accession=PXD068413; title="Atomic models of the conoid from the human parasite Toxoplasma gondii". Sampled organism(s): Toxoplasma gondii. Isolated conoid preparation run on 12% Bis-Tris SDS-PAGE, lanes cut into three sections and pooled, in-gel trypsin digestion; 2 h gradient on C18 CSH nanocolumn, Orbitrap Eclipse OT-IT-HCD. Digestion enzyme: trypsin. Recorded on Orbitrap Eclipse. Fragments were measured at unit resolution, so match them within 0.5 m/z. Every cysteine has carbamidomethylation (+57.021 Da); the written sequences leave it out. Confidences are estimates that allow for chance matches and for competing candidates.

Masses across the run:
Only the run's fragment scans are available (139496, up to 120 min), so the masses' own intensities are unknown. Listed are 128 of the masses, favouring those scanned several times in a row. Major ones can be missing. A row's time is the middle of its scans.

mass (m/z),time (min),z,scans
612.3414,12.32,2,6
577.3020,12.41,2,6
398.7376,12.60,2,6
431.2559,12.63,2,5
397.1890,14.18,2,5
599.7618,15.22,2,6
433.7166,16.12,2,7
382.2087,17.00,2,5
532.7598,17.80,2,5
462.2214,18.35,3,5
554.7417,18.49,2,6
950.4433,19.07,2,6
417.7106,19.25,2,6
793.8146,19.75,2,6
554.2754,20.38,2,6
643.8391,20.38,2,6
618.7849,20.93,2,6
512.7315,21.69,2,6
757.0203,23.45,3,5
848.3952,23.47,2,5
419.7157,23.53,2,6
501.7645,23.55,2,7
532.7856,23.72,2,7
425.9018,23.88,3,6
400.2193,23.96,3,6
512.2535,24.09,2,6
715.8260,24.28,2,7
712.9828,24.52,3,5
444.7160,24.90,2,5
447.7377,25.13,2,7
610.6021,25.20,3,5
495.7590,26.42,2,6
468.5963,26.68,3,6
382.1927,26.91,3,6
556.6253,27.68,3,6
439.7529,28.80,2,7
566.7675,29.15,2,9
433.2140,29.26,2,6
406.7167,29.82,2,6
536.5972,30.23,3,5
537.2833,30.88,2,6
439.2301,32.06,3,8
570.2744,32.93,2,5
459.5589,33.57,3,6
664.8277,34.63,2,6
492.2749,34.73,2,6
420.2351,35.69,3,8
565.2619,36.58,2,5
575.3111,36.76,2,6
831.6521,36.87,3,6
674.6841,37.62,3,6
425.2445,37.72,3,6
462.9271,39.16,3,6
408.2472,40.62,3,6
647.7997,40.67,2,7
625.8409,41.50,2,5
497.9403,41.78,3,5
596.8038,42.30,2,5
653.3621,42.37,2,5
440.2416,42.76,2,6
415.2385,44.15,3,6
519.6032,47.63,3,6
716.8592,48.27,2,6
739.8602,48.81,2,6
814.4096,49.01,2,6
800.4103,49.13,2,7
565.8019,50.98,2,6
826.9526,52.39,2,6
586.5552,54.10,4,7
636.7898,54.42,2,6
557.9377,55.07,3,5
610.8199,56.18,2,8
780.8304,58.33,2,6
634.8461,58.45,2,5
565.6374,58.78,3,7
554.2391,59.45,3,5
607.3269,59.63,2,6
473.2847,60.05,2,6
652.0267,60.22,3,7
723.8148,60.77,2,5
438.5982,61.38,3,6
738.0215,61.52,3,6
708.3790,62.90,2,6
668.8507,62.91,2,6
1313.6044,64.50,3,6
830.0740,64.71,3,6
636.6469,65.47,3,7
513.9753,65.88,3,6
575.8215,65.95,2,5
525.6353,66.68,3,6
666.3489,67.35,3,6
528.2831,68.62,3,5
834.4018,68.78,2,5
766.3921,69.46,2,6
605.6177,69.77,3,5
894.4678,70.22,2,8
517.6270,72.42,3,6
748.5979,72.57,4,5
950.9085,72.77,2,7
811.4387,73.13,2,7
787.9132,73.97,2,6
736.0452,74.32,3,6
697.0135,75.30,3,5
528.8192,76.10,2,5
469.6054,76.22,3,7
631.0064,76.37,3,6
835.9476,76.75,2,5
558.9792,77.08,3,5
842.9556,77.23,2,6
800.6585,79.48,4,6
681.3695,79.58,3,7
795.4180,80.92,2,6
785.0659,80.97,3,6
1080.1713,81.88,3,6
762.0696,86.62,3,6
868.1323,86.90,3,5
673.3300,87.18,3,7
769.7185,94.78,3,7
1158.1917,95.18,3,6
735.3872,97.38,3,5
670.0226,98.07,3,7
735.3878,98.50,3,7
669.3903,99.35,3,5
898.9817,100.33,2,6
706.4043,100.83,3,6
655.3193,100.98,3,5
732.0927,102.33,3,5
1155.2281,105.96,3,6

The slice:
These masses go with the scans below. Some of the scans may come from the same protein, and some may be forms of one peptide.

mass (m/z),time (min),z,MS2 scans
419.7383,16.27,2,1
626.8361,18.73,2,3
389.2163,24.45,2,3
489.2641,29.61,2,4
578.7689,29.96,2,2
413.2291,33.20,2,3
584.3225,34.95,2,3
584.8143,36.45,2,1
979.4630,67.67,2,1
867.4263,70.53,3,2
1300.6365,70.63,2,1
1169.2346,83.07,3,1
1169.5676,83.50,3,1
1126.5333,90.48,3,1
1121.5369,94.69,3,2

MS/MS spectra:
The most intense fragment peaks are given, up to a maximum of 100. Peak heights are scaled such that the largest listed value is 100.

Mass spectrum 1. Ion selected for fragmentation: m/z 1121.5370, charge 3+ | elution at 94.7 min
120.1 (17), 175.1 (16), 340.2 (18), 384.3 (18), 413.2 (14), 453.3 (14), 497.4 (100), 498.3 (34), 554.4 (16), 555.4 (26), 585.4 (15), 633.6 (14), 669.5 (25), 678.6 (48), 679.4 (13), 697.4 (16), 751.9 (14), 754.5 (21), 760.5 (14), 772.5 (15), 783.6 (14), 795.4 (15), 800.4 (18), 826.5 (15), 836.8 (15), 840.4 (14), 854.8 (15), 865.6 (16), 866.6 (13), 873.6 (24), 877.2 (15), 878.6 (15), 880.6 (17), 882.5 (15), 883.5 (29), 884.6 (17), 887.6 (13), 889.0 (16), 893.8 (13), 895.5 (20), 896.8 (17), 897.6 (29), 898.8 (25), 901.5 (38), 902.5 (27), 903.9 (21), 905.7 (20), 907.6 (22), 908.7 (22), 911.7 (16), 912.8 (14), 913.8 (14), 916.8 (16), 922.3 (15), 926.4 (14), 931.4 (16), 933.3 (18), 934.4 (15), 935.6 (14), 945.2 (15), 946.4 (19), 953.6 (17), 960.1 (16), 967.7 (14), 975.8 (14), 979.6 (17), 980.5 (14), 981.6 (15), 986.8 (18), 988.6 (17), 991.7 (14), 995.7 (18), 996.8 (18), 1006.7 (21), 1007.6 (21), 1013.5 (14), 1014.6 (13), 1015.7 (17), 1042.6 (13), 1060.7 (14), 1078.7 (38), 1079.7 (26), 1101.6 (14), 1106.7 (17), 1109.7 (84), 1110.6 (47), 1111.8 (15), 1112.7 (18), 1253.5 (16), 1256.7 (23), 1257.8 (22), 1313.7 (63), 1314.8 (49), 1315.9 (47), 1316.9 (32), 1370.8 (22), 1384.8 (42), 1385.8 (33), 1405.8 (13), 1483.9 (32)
Best match: EPMLTDLTPSAQAFSTTSVAGFPDAEAEPPQR selected as M+1, probability 0.90
Peak identities:
  120.1 imm. F
  175.1 y1
  497.4 y4
  498.3 y4 isotope
  554.4 b5-H2O
  555.4 y10^2 or b5-NH3
  678.6 b13^2
  697.4 y6
  800.4 b7
  826.5 y7
  836.8 y16^2
  873.6 a8
  883.5 b8-H2O
  884.6 b8-H2O isotope
  896.8 b17^2
  897.6 y8
  901.5 b8
  902.5 b8 isotope
  1109.7 y10
  1110.6 y10 isotope
  1256.7 y11
  1257.8 y11 isotope
  1313.7 y12
  1314.8 y12 isotope
  1384.8 y13
  1385.8 y13 isotope
  1483.9 y14

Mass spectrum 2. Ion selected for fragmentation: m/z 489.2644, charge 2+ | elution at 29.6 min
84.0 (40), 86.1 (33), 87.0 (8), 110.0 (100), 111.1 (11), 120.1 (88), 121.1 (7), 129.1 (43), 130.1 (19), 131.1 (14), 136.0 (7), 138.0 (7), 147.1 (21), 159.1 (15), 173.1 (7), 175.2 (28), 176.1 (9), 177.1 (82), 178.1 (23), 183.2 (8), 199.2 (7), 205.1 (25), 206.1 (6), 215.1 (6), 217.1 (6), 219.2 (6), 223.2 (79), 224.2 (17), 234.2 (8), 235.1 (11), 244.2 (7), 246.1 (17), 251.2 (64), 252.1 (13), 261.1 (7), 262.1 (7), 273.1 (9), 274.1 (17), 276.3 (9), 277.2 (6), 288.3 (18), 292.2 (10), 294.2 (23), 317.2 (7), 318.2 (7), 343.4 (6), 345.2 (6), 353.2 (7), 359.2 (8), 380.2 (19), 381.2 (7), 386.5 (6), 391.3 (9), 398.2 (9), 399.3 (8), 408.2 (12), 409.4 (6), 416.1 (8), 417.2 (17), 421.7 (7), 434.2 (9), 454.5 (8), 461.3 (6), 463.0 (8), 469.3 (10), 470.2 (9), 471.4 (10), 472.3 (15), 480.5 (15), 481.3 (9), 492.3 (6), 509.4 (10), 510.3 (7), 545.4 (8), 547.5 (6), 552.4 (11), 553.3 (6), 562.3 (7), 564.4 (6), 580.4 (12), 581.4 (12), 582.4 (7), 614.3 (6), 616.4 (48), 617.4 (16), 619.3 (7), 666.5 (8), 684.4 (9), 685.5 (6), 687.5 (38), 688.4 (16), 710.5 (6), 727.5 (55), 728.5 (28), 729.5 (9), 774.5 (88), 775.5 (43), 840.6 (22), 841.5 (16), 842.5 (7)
Best match: HLFATNFK, probability 0.99
Peak identities:
  86.1 imm. L/I
  120.1 imm. F
  129.1 y1-H2O
  147.1 y1
  223.2 a2
  251.2 b2
  294.2 y2
  380.2 b3-H2O
  391.3 y3-NH3
  398.2 b3
  408.2 y3
  469.3 b4
  480.5 parent-H2O^2
  492.3 y4-NH3
  509.4 y4
  552.4 b5-H2O
  562.3 y5-H2O
  580.4 y5
  666.5 b6-H2O
  684.4 b6
  710.5 y6-NH3
  727.5 y6
  728.5 y6 isotope
  840.6 y7

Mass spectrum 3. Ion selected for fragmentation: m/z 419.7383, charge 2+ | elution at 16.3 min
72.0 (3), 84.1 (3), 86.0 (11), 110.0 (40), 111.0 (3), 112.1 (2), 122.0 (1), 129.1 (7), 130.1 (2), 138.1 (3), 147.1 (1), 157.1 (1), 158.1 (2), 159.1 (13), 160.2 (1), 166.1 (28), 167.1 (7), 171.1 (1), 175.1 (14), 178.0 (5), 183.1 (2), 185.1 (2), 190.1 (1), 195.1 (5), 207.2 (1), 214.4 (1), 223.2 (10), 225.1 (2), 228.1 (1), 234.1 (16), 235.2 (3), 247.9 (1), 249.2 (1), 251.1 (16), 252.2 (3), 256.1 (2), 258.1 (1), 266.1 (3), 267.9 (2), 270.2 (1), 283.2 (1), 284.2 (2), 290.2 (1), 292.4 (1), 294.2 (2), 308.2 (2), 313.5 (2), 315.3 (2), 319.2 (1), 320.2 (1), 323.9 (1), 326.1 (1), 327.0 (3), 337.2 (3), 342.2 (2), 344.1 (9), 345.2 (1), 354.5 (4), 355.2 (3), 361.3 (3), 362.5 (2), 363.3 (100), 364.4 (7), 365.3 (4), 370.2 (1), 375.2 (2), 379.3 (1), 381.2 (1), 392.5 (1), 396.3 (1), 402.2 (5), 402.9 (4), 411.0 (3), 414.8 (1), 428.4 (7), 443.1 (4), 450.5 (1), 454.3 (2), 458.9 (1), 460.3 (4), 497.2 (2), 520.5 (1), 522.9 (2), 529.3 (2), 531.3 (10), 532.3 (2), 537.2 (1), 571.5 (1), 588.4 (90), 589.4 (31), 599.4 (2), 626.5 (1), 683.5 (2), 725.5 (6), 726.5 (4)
Best match: IHGAVWR, probability 0.99
Peak identities:
  110.0 imm. H
  158.1 y1-NH3
  159.1 imm. W
  175.1 y1
  223.2 a2
  234.1 b2-NH3
  251.1 b2
  344.1 y2-NH3
  363.3 y6^2
  531.3 y4
  532.3 y4 isotope
  588.4 y5
  589.4 y5 isotope
  725.5 y6

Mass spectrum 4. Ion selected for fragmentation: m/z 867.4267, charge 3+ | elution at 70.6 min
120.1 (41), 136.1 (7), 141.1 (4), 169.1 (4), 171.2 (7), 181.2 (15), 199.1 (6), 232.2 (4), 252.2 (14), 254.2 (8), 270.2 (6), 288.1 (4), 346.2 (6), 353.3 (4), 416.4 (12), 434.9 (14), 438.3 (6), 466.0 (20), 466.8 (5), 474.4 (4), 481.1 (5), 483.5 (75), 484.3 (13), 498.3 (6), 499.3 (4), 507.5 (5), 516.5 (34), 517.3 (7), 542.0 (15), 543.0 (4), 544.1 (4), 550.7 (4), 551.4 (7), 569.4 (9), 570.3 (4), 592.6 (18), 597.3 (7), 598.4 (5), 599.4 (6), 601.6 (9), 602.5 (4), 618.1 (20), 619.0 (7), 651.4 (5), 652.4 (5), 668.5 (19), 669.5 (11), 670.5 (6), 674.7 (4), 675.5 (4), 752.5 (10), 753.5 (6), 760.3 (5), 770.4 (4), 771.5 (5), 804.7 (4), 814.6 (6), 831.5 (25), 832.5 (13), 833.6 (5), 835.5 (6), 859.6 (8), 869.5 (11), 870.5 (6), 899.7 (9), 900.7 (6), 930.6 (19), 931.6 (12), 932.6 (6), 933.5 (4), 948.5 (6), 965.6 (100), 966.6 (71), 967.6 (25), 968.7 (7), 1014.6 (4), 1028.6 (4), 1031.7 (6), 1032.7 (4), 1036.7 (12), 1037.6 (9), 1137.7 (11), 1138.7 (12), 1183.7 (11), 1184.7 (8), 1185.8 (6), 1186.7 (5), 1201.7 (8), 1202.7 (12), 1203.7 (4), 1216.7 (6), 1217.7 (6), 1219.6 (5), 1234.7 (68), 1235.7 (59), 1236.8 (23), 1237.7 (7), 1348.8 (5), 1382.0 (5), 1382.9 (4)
Best match: APASGNAVYVTSTFPTAPPTASYSSR, probability 0.99
Peak identities:
  120.1 imm. F
  136.1 imm. Y
  416.4 b9^2
  434.9 y8^2
  466.0 b10^2
  483.5 y9^2
  498.3 b6
  516.5 b11^2
  551.4 b7-H2O
  569.4 b7
  570.3 b7 isotope
  599.4 y5
  601.6 b13-H2O^2
  618.1 y12^2
  651.4 b8-NH3
  652.4 y6-H2O
  668.5 b8
  771.5 y7
  814.6 b9-NH3
  831.5 b9
  832.5 b9 isotope
  930.6 b10
  931.6 b10 isotope
  948.5 y9-NH3
  965.6 y9
  966.6 y9 isotope
  1014.6 b11-NH3
  1031.7 b11
  1032.7 b11 isotope
  1036.7 y10
  1037.6 y10 isotope
  1137.7 y11
  1201.7 b13-H2O
  1202.7 b13-NH3
  1203.7 b13-NH3 isotope
  1234.7 y12
  1235.7 y12 isotope
  1348.8 b14-H2O

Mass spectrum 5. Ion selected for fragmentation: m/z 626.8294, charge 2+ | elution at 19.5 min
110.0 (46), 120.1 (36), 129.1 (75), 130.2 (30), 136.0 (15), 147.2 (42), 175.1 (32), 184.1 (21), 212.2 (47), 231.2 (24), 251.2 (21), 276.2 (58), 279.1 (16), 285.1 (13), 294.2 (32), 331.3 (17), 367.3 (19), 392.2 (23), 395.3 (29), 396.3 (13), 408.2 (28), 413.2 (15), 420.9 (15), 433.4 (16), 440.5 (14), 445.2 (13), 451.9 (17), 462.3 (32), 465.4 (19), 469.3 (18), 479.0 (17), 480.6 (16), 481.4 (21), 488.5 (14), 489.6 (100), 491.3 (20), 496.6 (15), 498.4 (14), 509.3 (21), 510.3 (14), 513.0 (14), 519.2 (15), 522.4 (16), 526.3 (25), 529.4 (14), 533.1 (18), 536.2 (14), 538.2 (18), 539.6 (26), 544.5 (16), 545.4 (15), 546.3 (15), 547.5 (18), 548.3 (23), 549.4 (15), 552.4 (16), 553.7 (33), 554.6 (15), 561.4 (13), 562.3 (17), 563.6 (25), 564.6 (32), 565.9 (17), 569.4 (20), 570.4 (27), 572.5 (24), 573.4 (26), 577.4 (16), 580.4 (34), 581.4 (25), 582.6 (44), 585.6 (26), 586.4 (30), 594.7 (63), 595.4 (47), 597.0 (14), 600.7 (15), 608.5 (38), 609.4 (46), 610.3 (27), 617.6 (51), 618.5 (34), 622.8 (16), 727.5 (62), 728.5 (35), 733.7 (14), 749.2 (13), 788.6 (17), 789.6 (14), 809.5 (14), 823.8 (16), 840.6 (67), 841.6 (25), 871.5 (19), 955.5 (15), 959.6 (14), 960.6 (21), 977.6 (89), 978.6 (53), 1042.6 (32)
Compared with scan 2, this peptide measures about 275.13 Da heavier. The peaks in common include scan 2's y1, y2, y3, y5, y6 and y7. Shifted by that mass: scan 2's b2 to 526.3 (b4 here).
Best match: M(ox)KHLFATNFK, probability 0.99
Peak identities:
  110.0 imm. H
  129.1 y1-H2O
  147.2 y1
  276.2 b2
  294.2 y2
  395.3 b3-H2O
  408.2 y3
  413.2 b3
  420.9 y7^2
  489.6 y8^2
  491.3 y4-H2O
  498.4 a4
  509.3 y4 or b4-NH3
  526.3 b4
  580.4 y5
  617.6 parent-H2O^2
  727.5 y6
  728.5 y6 isotope
  840.6 y7
  841.6 y7 isotope
  959.6 b8 or y8-H2O
  977.6 y8
  978.6 y8 isotope

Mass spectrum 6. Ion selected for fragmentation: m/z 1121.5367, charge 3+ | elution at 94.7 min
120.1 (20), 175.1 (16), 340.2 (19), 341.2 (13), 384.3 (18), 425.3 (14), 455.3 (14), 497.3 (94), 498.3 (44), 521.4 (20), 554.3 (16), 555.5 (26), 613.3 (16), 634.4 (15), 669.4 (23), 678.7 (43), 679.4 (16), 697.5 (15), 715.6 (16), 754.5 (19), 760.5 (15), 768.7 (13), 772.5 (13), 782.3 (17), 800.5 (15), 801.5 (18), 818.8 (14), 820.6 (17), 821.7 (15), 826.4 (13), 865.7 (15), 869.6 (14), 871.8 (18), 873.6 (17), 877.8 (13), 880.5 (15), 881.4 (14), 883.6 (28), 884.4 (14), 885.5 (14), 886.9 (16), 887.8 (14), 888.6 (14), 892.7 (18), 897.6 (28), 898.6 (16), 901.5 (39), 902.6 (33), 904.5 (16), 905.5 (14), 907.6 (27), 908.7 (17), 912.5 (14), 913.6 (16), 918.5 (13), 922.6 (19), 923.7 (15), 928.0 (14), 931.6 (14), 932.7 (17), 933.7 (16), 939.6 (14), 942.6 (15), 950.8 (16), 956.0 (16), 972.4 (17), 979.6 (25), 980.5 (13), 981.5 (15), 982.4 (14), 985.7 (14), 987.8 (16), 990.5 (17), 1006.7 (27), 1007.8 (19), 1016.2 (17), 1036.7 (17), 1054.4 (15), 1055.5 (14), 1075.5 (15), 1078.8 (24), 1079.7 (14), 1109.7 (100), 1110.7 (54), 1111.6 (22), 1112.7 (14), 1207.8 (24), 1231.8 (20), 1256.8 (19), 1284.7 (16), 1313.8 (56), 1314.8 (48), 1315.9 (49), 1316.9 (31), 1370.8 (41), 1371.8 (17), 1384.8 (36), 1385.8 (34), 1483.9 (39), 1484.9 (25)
Best match: EPMLTDLTPSAQAFSTTSVAGFPDAEAEPPQR selected as M+1, probability 0.90
Peak identities:
  120.1 imm. F
  175.1 y1
  340.2 b3-H2O
  497.3 y4
  554.3 b5-H2O
  669.4 b6-H2O
  678.7 b13^2
  697.5 y6
  800.5 b7
  826.4 y7
  883.6 b8-H2O
  884.4 b8-H2O isotope
  897.6 y8
  898.6 y8 isotope
  901.5 b8
  1109.7 y10
  1110.7 y10 isotope
  1256.8 y11
  1284.7 b12
  1313.8 y12
  1314.8 y12 isotope
  1384.8 y13
  1385.8 y13 isotope
  1483.9 y14
  1484.9 y14 isotope

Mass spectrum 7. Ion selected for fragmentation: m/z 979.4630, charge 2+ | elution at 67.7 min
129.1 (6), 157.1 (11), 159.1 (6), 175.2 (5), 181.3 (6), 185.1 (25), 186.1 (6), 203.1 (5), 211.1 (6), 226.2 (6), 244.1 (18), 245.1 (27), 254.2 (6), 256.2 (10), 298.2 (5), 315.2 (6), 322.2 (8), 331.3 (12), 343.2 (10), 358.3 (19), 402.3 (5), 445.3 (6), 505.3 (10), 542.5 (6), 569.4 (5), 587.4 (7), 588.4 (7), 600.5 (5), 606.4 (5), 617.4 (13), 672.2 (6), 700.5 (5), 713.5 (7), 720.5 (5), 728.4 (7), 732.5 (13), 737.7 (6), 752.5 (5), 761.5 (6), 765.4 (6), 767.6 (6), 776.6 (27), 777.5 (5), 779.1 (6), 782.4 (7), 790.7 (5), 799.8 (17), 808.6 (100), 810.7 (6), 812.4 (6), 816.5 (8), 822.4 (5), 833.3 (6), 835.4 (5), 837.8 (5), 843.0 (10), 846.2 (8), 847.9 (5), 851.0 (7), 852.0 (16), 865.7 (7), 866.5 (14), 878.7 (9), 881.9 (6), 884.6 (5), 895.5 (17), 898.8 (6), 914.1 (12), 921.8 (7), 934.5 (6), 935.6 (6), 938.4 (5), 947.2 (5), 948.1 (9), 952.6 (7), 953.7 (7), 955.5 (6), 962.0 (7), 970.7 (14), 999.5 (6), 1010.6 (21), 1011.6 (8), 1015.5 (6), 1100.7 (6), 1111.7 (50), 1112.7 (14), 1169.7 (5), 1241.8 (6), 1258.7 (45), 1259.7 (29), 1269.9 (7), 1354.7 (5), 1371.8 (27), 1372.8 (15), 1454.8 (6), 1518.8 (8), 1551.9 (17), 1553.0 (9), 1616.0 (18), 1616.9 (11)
Best match: LAASPM(ox)LFTDYDNTASPK, probability 0.99
Peak identities:
  129.1 y1-H2O
  157.1 a2
  256.2 b3
  315.2 a4
  331.3 y3
  343.2 b4
  402.3 y4
  569.4 b6-H2O
  587.4 b6
  617.4 y6
  700.5 b7
  732.5 y7
  808.6 y14^2
  843.0 y15-H2O^2
  852.0 y15^2
  878.7 y16-H2O^2
  895.5 y8
  914.1 y17-H2O^2
  970.7 parent-H2O^2
  1010.6 y9
  1011.6 y9 isotope
  1111.7 y10
  1112.7 y10 isotope
  1258.7 y11
  1259.7 y11 isotope
  1354.7 y12-NH3
  1371.8 y12
  1372.8 y12 isotope
  1518.8 y13
  1616.0 y14
  1616.9 y14 isotope

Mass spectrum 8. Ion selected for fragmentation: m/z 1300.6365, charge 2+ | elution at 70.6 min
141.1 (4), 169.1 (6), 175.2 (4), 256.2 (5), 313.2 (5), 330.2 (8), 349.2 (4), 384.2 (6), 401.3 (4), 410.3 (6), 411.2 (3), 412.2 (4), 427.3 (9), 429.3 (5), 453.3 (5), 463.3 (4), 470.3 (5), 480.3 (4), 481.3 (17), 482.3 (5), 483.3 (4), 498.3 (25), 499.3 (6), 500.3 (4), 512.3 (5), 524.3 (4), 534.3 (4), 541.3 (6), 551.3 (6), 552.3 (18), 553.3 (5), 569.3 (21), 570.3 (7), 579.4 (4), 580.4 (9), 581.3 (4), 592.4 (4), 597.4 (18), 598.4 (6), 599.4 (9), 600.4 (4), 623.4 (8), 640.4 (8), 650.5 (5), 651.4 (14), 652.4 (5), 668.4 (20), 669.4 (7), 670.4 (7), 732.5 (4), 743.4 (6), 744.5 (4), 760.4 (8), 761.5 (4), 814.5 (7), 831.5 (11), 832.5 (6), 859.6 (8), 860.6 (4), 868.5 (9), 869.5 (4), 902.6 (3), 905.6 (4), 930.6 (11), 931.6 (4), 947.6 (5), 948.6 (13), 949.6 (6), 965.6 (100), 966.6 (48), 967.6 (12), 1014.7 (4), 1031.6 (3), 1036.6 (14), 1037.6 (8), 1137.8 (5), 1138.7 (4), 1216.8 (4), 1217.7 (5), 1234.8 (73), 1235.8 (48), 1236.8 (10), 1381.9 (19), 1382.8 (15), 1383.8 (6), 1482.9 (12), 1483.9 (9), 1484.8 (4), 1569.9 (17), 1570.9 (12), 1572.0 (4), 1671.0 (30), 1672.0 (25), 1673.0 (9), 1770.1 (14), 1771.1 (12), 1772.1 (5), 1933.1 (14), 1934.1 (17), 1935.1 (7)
The same neutral mass as scan 4, at another charge and at about the same time. Recurring here: that scan's b8, b9, b10, b11, y5, y9, y10 and y12.
Best match: APASGNAVYVTSTFPTAPPTASYSSR, probability 0.99
Peak identities:
  169.1 b2
  175.2 y1
  349.2 y3
  384.2 b5
  470.3 a6
  480.3 b6-H2O
  481.3 b6-NH3
  482.3 b6-NH3 isotope
  498.3 b6
  499.3 b6 isotope
  512.3 y4
  541.3 a7
  551.3 b7-H2O
  552.3 b7-NH3
  553.3 b7-NH3 isotope
  569.3 b7
  570.3 b7 isotope
  599.4 y5
  600.4 y5 isotope
  640.4 a8
  650.5 b8-H2O
  651.4 b8-NH3
  668.4 b8
  669.4 b8 isotope
  670.4 y6
  814.5 b9-NH3
  831.5 b9
  832.5 b9 isotope
  868.5 y8
  869.5 y8 isotope
  902.6 a10
  930.6 b10
  931.6 b10 isotope
  947.6 y9-H2O
  948.6 y9-NH3
  949.6 y9-NH3 isotope
  965.6 y9
  966.6 y9 isotope
  1014.7 b11-NH3
  1031.6 b11
  1036.6 y10
  1037.6 y10 isotope
  1217.7 y12-NH3
  1234.8 y12
  1235.8 y12 isotope
  1381.9 y13
  1382.8 y13 isotope
  1482.9 y14
  1483.9 y14 isotope
  1569.9 y15
  1570.9 y15 isotope
  1671.0 y16
  1672.0 y16 isotope
  1770.1 y17
  1771.1 y17 isotope
  1933.1 y18
  1934.1 y18 isotope

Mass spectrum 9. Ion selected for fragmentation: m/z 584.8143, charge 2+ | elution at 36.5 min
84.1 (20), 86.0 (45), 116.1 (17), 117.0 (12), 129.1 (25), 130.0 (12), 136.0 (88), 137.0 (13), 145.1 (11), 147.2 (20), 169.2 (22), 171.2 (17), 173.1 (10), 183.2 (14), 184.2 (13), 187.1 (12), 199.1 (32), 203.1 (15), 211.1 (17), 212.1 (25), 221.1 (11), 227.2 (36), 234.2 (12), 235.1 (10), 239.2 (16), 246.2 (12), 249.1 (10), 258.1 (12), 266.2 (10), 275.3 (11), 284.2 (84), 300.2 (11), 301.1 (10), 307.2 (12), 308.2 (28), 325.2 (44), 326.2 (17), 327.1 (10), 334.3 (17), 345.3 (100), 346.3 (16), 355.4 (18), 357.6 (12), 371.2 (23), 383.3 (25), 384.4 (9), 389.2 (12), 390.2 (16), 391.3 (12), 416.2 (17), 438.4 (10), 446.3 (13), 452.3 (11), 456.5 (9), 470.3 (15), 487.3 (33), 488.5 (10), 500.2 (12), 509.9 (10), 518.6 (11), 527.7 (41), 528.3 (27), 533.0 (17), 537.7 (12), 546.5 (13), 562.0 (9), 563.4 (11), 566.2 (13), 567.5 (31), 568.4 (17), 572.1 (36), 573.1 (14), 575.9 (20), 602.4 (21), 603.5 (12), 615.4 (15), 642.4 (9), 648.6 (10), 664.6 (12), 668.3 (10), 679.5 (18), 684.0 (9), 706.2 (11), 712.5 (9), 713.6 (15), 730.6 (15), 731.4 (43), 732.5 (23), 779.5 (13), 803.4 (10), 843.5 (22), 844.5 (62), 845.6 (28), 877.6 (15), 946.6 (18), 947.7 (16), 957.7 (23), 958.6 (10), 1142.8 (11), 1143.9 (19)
Best match: NPLLQ(deam)DAAPTK, probability 0.98
Peak identities:
  86.0 imm. L/I
  129.1 y1-H2O
  147.2 y1
  212.1 b2
  307.2 b3-H2O
  308.2 b3-NH3
  325.2 b3
  345.3 y3
  416.2 y4
  438.4 b4
  470.3 y5-NH3 or y9-H2O^2
  487.3 y5
  527.7 y10^2
  567.5 b5
  575.9 parent-H2O^2
  602.4 y6
  731.4 y7
  732.5 y7 isotope
  844.5 y8
  845.6 y8 isotope
  957.7 y9
  958.6 y9 isotope

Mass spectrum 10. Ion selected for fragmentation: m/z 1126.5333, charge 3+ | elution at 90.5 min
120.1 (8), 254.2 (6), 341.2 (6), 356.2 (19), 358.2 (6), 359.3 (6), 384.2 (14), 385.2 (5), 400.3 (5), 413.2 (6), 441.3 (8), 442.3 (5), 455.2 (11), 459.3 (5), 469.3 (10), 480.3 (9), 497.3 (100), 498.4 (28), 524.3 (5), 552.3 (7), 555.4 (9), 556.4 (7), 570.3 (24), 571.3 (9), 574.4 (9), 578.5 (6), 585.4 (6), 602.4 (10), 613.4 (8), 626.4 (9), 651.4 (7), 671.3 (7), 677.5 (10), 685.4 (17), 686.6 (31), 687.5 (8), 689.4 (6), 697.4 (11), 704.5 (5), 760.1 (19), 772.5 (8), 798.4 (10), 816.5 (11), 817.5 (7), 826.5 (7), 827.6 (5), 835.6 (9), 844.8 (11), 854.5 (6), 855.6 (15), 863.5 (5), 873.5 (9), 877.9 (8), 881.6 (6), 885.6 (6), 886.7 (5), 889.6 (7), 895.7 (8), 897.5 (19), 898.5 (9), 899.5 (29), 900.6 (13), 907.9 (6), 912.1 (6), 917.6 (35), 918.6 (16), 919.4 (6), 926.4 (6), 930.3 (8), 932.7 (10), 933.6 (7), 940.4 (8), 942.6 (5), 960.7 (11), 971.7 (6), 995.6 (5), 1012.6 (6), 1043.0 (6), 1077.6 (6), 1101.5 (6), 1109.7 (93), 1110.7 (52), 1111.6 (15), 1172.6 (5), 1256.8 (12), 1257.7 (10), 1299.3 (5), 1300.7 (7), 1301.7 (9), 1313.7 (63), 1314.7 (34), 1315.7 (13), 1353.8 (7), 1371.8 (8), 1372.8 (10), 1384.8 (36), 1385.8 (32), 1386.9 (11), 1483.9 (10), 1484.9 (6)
Best match: EPM(ox)LTDLTPSAQAFSTTSVAGFPDAEAEPPQR, probability 0.99
Peak identities:
  120.1 imm. F
  356.2 b3-H2O
  400.3 y3
  469.3 b4-H2O
  497.3 y4
  498.4 y4 isotope
  555.4 y10^2
  570.3 b5-H2O
  571.3 b5-H2O isotope
  626.4 y5
  685.4 b6-H2O
  686.6 b13^2
  697.4 y6
  760.1 b14^2
  798.4 b7-H2O
  816.5 b7
  817.5 b7 isotope
  826.5 y7
  895.7 b17-H2O^2
  897.5 y8
  898.5 y8 isotope
  899.5 b8-H2O
  900.6 b8-H2O isotope
  917.6 b8
  918.6 b8 isotope
  1012.6 y9
  1101.5 b10
  1109.7 y10
  1110.7 y10 isotope
  1172.6 b11
  1256.8 y11
  1257.7 y11 isotope
  1300.7 b12
  1313.7 y12
  1314.7 y12 isotope
  1353.8 b13-H2O
  1371.8 b13
  1384.8 y13
  1385.8 y13 isotope
  1483.9 y14
  1484.9 y14 isotope

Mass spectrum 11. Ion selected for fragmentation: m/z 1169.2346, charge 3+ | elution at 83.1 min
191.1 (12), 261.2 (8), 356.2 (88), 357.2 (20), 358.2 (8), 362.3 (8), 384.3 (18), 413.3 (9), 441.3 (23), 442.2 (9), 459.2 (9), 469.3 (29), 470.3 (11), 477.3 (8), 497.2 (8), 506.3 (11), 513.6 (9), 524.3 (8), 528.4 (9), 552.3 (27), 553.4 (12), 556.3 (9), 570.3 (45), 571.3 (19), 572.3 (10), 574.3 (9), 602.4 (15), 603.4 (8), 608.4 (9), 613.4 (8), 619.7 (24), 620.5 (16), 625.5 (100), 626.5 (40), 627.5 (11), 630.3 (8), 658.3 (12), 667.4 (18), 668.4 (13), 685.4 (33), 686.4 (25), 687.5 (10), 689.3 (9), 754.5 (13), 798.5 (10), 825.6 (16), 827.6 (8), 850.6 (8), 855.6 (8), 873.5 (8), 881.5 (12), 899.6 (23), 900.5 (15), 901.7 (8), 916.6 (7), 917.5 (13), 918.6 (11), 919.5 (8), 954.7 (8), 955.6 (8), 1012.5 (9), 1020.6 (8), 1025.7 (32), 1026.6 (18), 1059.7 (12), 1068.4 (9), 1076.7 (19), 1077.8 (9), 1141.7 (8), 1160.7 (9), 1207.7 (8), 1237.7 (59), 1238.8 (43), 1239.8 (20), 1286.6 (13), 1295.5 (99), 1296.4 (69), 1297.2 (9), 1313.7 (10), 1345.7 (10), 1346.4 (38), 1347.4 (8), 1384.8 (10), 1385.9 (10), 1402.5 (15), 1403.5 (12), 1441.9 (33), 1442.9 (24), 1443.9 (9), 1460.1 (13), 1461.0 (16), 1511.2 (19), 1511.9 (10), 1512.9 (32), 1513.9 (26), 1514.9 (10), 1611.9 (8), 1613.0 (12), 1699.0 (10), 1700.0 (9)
Relative to scan 10, the neutral mass is about 128.10 Da heavier. Recurring here: scan 10's b8. Moved by the same mass: that scan's y3 to 528.4 (y4 here), y4 to 625.5 (y5 here), y5 to 754.5 (y6 here), y6 to 825.6 (y7 here), y7 to 954.7 (y8 here).
Best match: EPM(ox)LTDLTPSAQAFSTTSVAGFPDAEAEPPQRK, probability 0.99
Peak identities:
  356.2 b3-H2O
  357.2 b3-H2O isotope
  469.3 b4-H2O
  470.3 b4-H2O isotope
  513.6 y9^2
  528.4 y4
  570.3 b5-H2O
  571.3 b5-H2O isotope
  625.5 y5
  626.5 y5 isotope
  685.4 b6-H2O
  754.5 y6
  798.5 b7-H2O
  825.6 y7
  899.6 b8-H2O
  900.5 b8-H2O isotope
  917.5 b8
  954.7 y8
  1025.7 y9
  1026.6 y9 isotope
  1068.4 y20^2
  1237.7 y11
  1238.8 y11 isotope
  1295.5 y25^2
  1345.7 y26^2
  1384.8 y12
  1385.9 y12 isotope
  1402.5 y27^2
  1441.9 y13
  1442.9 y13 isotope
  1460.1 y28^2
  1512.9 y14
  1513.9 y14 isotope
  1611.9 y15
  1699.0 y16
  1700.0 y16 isotope

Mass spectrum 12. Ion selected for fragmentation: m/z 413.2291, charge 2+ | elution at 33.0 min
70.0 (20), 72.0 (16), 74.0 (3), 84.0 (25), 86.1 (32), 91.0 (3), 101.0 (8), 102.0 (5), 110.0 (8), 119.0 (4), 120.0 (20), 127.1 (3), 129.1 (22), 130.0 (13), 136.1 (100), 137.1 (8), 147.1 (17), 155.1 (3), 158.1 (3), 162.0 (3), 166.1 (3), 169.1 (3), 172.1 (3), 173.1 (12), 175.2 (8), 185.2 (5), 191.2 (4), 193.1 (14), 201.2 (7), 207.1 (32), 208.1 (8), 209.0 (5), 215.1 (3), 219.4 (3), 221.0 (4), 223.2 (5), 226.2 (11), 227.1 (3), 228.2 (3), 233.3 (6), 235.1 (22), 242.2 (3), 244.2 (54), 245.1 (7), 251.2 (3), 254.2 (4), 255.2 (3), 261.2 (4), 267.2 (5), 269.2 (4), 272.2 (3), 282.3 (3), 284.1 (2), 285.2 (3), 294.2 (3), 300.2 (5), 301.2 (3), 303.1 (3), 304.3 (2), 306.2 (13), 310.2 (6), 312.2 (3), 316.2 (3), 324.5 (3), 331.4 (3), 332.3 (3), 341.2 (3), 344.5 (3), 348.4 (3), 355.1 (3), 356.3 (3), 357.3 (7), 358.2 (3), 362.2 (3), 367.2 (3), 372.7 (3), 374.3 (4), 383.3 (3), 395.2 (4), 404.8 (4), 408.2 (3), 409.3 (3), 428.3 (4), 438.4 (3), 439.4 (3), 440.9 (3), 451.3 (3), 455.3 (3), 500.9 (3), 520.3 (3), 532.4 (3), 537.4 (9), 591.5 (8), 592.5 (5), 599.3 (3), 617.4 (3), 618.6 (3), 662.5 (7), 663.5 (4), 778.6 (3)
Best match: YAYALPK, probability 0.98
Peak identities:
  70.0 imm. P
  86.1 imm. L/I
  129.1 y1-H2O
  147.1 y1
  207.1 a2
  226.2 y2-H2O
  235.1 b2
  244.2 y2
  357.3 y3
  428.3 y4
  451.3 b4-H2O
  591.5 y5
  662.5 y6
  663.5 y6 isotope

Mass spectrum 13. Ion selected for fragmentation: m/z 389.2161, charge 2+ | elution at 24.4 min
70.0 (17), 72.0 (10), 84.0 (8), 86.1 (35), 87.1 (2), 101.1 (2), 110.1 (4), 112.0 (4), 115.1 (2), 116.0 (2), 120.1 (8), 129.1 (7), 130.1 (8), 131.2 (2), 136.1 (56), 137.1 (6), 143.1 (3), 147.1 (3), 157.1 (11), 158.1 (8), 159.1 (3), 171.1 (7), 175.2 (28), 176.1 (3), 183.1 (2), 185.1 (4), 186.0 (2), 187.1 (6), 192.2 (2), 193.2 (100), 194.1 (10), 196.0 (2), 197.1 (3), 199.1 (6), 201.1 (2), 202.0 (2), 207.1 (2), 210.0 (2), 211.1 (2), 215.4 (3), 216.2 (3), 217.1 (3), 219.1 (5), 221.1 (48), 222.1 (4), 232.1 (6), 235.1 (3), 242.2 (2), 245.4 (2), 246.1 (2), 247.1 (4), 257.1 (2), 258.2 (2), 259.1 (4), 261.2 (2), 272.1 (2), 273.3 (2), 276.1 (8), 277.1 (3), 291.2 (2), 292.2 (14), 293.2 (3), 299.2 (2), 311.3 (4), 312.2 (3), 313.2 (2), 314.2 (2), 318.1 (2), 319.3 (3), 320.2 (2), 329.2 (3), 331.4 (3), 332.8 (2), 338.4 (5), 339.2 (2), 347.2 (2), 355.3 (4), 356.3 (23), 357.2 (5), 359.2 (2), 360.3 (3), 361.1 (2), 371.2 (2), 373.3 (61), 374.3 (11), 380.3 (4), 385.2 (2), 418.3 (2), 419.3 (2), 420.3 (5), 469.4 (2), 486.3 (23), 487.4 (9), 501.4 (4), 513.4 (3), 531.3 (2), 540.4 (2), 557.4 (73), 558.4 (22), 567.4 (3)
Best match: GYALPTR, probability 0.99
Peak identities:
  70.0 imm. P
  86.1 imm. L/I
  136.1 imm. Y
  157.1 y1-H2O
  175.2 y1
  193.2 a2
  221.1 b2
  258.2 y2-H2O
  276.1 y2
  292.2 b3
  355.3 y3-H2O
  356.3 y3-NH3
  357.2 y3-NH3 isotope
  373.3 y3
  374.3 y3 isotope
  486.3 y4
  487.4 y4 isotope
  557.4 y5
  558.4 y5 isotope

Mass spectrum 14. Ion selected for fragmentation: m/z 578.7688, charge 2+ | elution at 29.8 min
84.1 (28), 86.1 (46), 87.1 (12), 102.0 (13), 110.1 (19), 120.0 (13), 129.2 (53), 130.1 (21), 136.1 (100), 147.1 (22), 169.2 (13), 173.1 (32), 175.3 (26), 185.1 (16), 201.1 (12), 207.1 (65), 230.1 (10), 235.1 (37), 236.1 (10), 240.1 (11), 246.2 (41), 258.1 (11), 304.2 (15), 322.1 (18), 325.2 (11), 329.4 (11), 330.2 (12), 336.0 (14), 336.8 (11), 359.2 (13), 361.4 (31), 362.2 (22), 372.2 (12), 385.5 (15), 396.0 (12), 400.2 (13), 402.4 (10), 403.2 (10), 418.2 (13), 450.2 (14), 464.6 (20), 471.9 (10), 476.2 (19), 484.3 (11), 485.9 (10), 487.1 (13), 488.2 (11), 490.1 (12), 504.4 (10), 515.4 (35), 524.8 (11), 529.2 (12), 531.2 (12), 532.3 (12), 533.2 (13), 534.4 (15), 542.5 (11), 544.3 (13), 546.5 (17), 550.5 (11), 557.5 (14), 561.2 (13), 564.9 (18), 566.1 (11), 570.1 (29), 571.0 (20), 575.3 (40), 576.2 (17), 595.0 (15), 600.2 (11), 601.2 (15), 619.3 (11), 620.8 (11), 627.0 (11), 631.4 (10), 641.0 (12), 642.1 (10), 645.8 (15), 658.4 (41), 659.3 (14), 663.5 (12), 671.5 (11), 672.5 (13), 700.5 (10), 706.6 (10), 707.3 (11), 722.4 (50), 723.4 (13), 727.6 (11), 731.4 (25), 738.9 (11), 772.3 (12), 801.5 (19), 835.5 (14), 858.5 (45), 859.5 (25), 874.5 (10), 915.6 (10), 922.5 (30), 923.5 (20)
Best match: YASLM(ox)VDDAR, probability 0.99
Peak identities:
  86.1 imm. L/I
  175.3 y1
  207.1 a2
  235.1 b2
  246.2 y2
  304.2 b3-H2O
  361.4 y3 or y6^2
  476.2 y4
  570.1 parent-H2O^2
  575.3 y5
  576.2 y5 isotope
  722.4 y6
  723.4 y6 isotope
  835.5 y7
  922.5 y8
  923.5 y8 isotope

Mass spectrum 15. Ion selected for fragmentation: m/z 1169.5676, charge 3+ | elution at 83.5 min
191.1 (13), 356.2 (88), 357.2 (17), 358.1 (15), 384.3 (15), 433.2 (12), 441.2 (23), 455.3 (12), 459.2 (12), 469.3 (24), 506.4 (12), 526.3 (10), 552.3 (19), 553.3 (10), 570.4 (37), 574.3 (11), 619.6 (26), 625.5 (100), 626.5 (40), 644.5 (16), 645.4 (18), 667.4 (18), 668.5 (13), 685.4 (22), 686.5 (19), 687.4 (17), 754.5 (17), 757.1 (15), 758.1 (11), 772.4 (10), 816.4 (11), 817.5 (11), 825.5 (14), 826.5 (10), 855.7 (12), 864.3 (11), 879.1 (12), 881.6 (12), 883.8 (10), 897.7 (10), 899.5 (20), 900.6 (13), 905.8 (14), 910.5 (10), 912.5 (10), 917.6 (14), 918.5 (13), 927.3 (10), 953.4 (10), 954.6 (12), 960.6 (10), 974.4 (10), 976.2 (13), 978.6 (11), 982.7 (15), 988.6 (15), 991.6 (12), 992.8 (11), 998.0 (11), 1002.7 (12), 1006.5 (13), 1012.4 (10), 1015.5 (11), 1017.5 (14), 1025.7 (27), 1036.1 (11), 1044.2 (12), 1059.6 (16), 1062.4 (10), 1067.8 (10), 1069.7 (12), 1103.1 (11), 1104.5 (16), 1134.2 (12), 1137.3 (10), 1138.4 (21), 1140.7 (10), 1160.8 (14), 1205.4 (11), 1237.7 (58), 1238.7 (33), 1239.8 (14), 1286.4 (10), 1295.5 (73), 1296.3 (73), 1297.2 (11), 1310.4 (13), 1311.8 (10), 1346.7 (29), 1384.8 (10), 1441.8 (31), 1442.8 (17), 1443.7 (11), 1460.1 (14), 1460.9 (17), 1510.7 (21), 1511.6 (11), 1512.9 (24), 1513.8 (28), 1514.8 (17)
Best match: EPM(ox)LTDLTPSAQAFSTTSVAGFPDAEAEPPQRK selected as M+1, probability 0.95
Peak identities:
  356.2 b3-H2O
  357.2 b3-H2O isotope
  570.4 b5-H2O
  625.5 y5
  626.5 y5 isotope
  685.4 b6-H2O
  754.5 y6
  757.1 y14^2
  816.4 b7
  825.5 y7
  899.5 b8-H2O
  917.6 b8
  954.6 y8
  1025.7 y9
  1140.7 y10
  1237.7 y11
  1238.7 y11 isotope
  1295.5 y25^2
  1384.8 y12
  1441.8 y13
  1442.8 y13 isotope
  1512.9 y14

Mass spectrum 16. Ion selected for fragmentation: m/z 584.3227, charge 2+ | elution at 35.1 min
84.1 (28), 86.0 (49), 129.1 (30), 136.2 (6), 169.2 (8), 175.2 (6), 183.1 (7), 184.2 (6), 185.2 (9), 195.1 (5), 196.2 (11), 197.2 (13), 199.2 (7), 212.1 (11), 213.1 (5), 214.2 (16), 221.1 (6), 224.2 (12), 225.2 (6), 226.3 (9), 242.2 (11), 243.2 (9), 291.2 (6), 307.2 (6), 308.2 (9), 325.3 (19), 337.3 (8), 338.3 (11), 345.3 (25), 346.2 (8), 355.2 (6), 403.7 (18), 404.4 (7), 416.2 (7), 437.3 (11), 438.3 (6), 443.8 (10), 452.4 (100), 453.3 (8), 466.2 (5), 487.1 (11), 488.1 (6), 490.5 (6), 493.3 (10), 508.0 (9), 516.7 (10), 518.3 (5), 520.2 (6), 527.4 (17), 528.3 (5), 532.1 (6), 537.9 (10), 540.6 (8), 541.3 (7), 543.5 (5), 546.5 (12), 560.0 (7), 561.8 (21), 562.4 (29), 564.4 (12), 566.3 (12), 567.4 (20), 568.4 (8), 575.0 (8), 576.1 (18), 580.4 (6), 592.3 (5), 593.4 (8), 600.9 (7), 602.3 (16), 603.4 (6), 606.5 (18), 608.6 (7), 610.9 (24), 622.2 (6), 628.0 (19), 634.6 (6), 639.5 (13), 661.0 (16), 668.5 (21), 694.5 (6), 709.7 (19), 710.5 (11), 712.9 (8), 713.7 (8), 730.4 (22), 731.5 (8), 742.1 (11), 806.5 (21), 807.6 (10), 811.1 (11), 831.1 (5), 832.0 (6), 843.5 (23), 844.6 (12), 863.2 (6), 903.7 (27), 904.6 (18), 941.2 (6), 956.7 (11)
Relative to scan 9, the neutral mass is about 0.98 Da lighter. Recurring here: scan 9's b2, b3, b4, y3, y4, y6 and y10^2.
Best match: NPLLQDAAPTK, probability 0.99
Peak identities:
  86.0 imm. L/I
  129.1 y1-H2O
  195.1 b2-NH3
  212.1 b2
  307.2 b3-H2O
  308.2 b3-NH3
  325.3 b3
  345.3 y3
  416.2 y4
  438.3 b4
  527.4 y10^2
  566.3 b5
  602.3 y6
  603.4 y6 isotope
  730.4 y7
  731.5 y7 isotope
  806.5 b8-NH3
  807.6 b8-NH3 isotope
  843.5 y8
  844.6 y8 isotope
  956.7 y9

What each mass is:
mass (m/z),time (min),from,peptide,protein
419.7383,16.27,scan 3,IHGAVWR,Microprotein domain-containing protein (A0A125YPQ5)
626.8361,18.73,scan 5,M(ox)KHLFATNFK,Microprotein domain-containing protein (A0A125YPQ5)
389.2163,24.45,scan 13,GYALPTR,Choline transporter-like protein (S8FAW6)
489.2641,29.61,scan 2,HLFATNFK,Microprotein domain-containing protein (A0A125YPQ5)
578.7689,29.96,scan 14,YASLM(ox)VDDAR,Choline transporter-like protein (S8FAW6)
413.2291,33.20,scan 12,YAYALPK,Microprotein domain-containing protein (A0A125YPQ5)
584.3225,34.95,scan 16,NPLLQDAAPTK,Microprotein domain-containing protein (A0A125YPQ5)
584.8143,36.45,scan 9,NPLLQ(deam)DAAPTK,Microprotein domain-containing protein (A0A125YPQ5)
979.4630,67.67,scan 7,LAASPM(ox)LFTDYDNTASPK,Microprotein domain-containing protein (A0A125YPQ5)
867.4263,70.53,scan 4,APASGNAVYVTSTFPTAPPTASYSSR,Choline transporter-like protein (S8FAW6)
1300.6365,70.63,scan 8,APASGNAVYVTSTFPTAPPTASYSSR,Choline transporter-like protein (S8FAW6)
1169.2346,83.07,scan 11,EPM(ox)LTDLTPSAQAFSTTSVAGFPDAEAEPPQRK,Choline transporter-like protein (S8FAW6)
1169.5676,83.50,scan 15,EPM(ox)LTDLTPSAQAFSTTSVAGFPDAEAEPPQRK selected as M+1,Choline transporter-like protein (S8FAW6)
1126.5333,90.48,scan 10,EPM(ox)LTDLTPSAQAFSTTSVAGFPDAEAEPPQR,Choline transporter-like protein (S8FAW6)
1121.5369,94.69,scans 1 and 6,EPMLTDLTPSAQAFSTTSVAGFPDAEAEPPQR selected as M+1,Choline transporter-like protein (S8FAW6)

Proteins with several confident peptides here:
- Scans 1, 4, 6, 8, 10, 11, 13, 14 and 15: 5 peptides of Choline transporter-like protein (TGME49_220930, S8FAW6). These scans cover residues 11-76 and 142-151 of its 687 residues.
- Scans 2, 3, 5, 7, 9, 12 and 16: 6 peptides of Microprotein domain-containing protein (TGME49_208440, A0A125YPQ5). These scans cover residues 94-111, 157-173 and 180-197 of its 205 residues.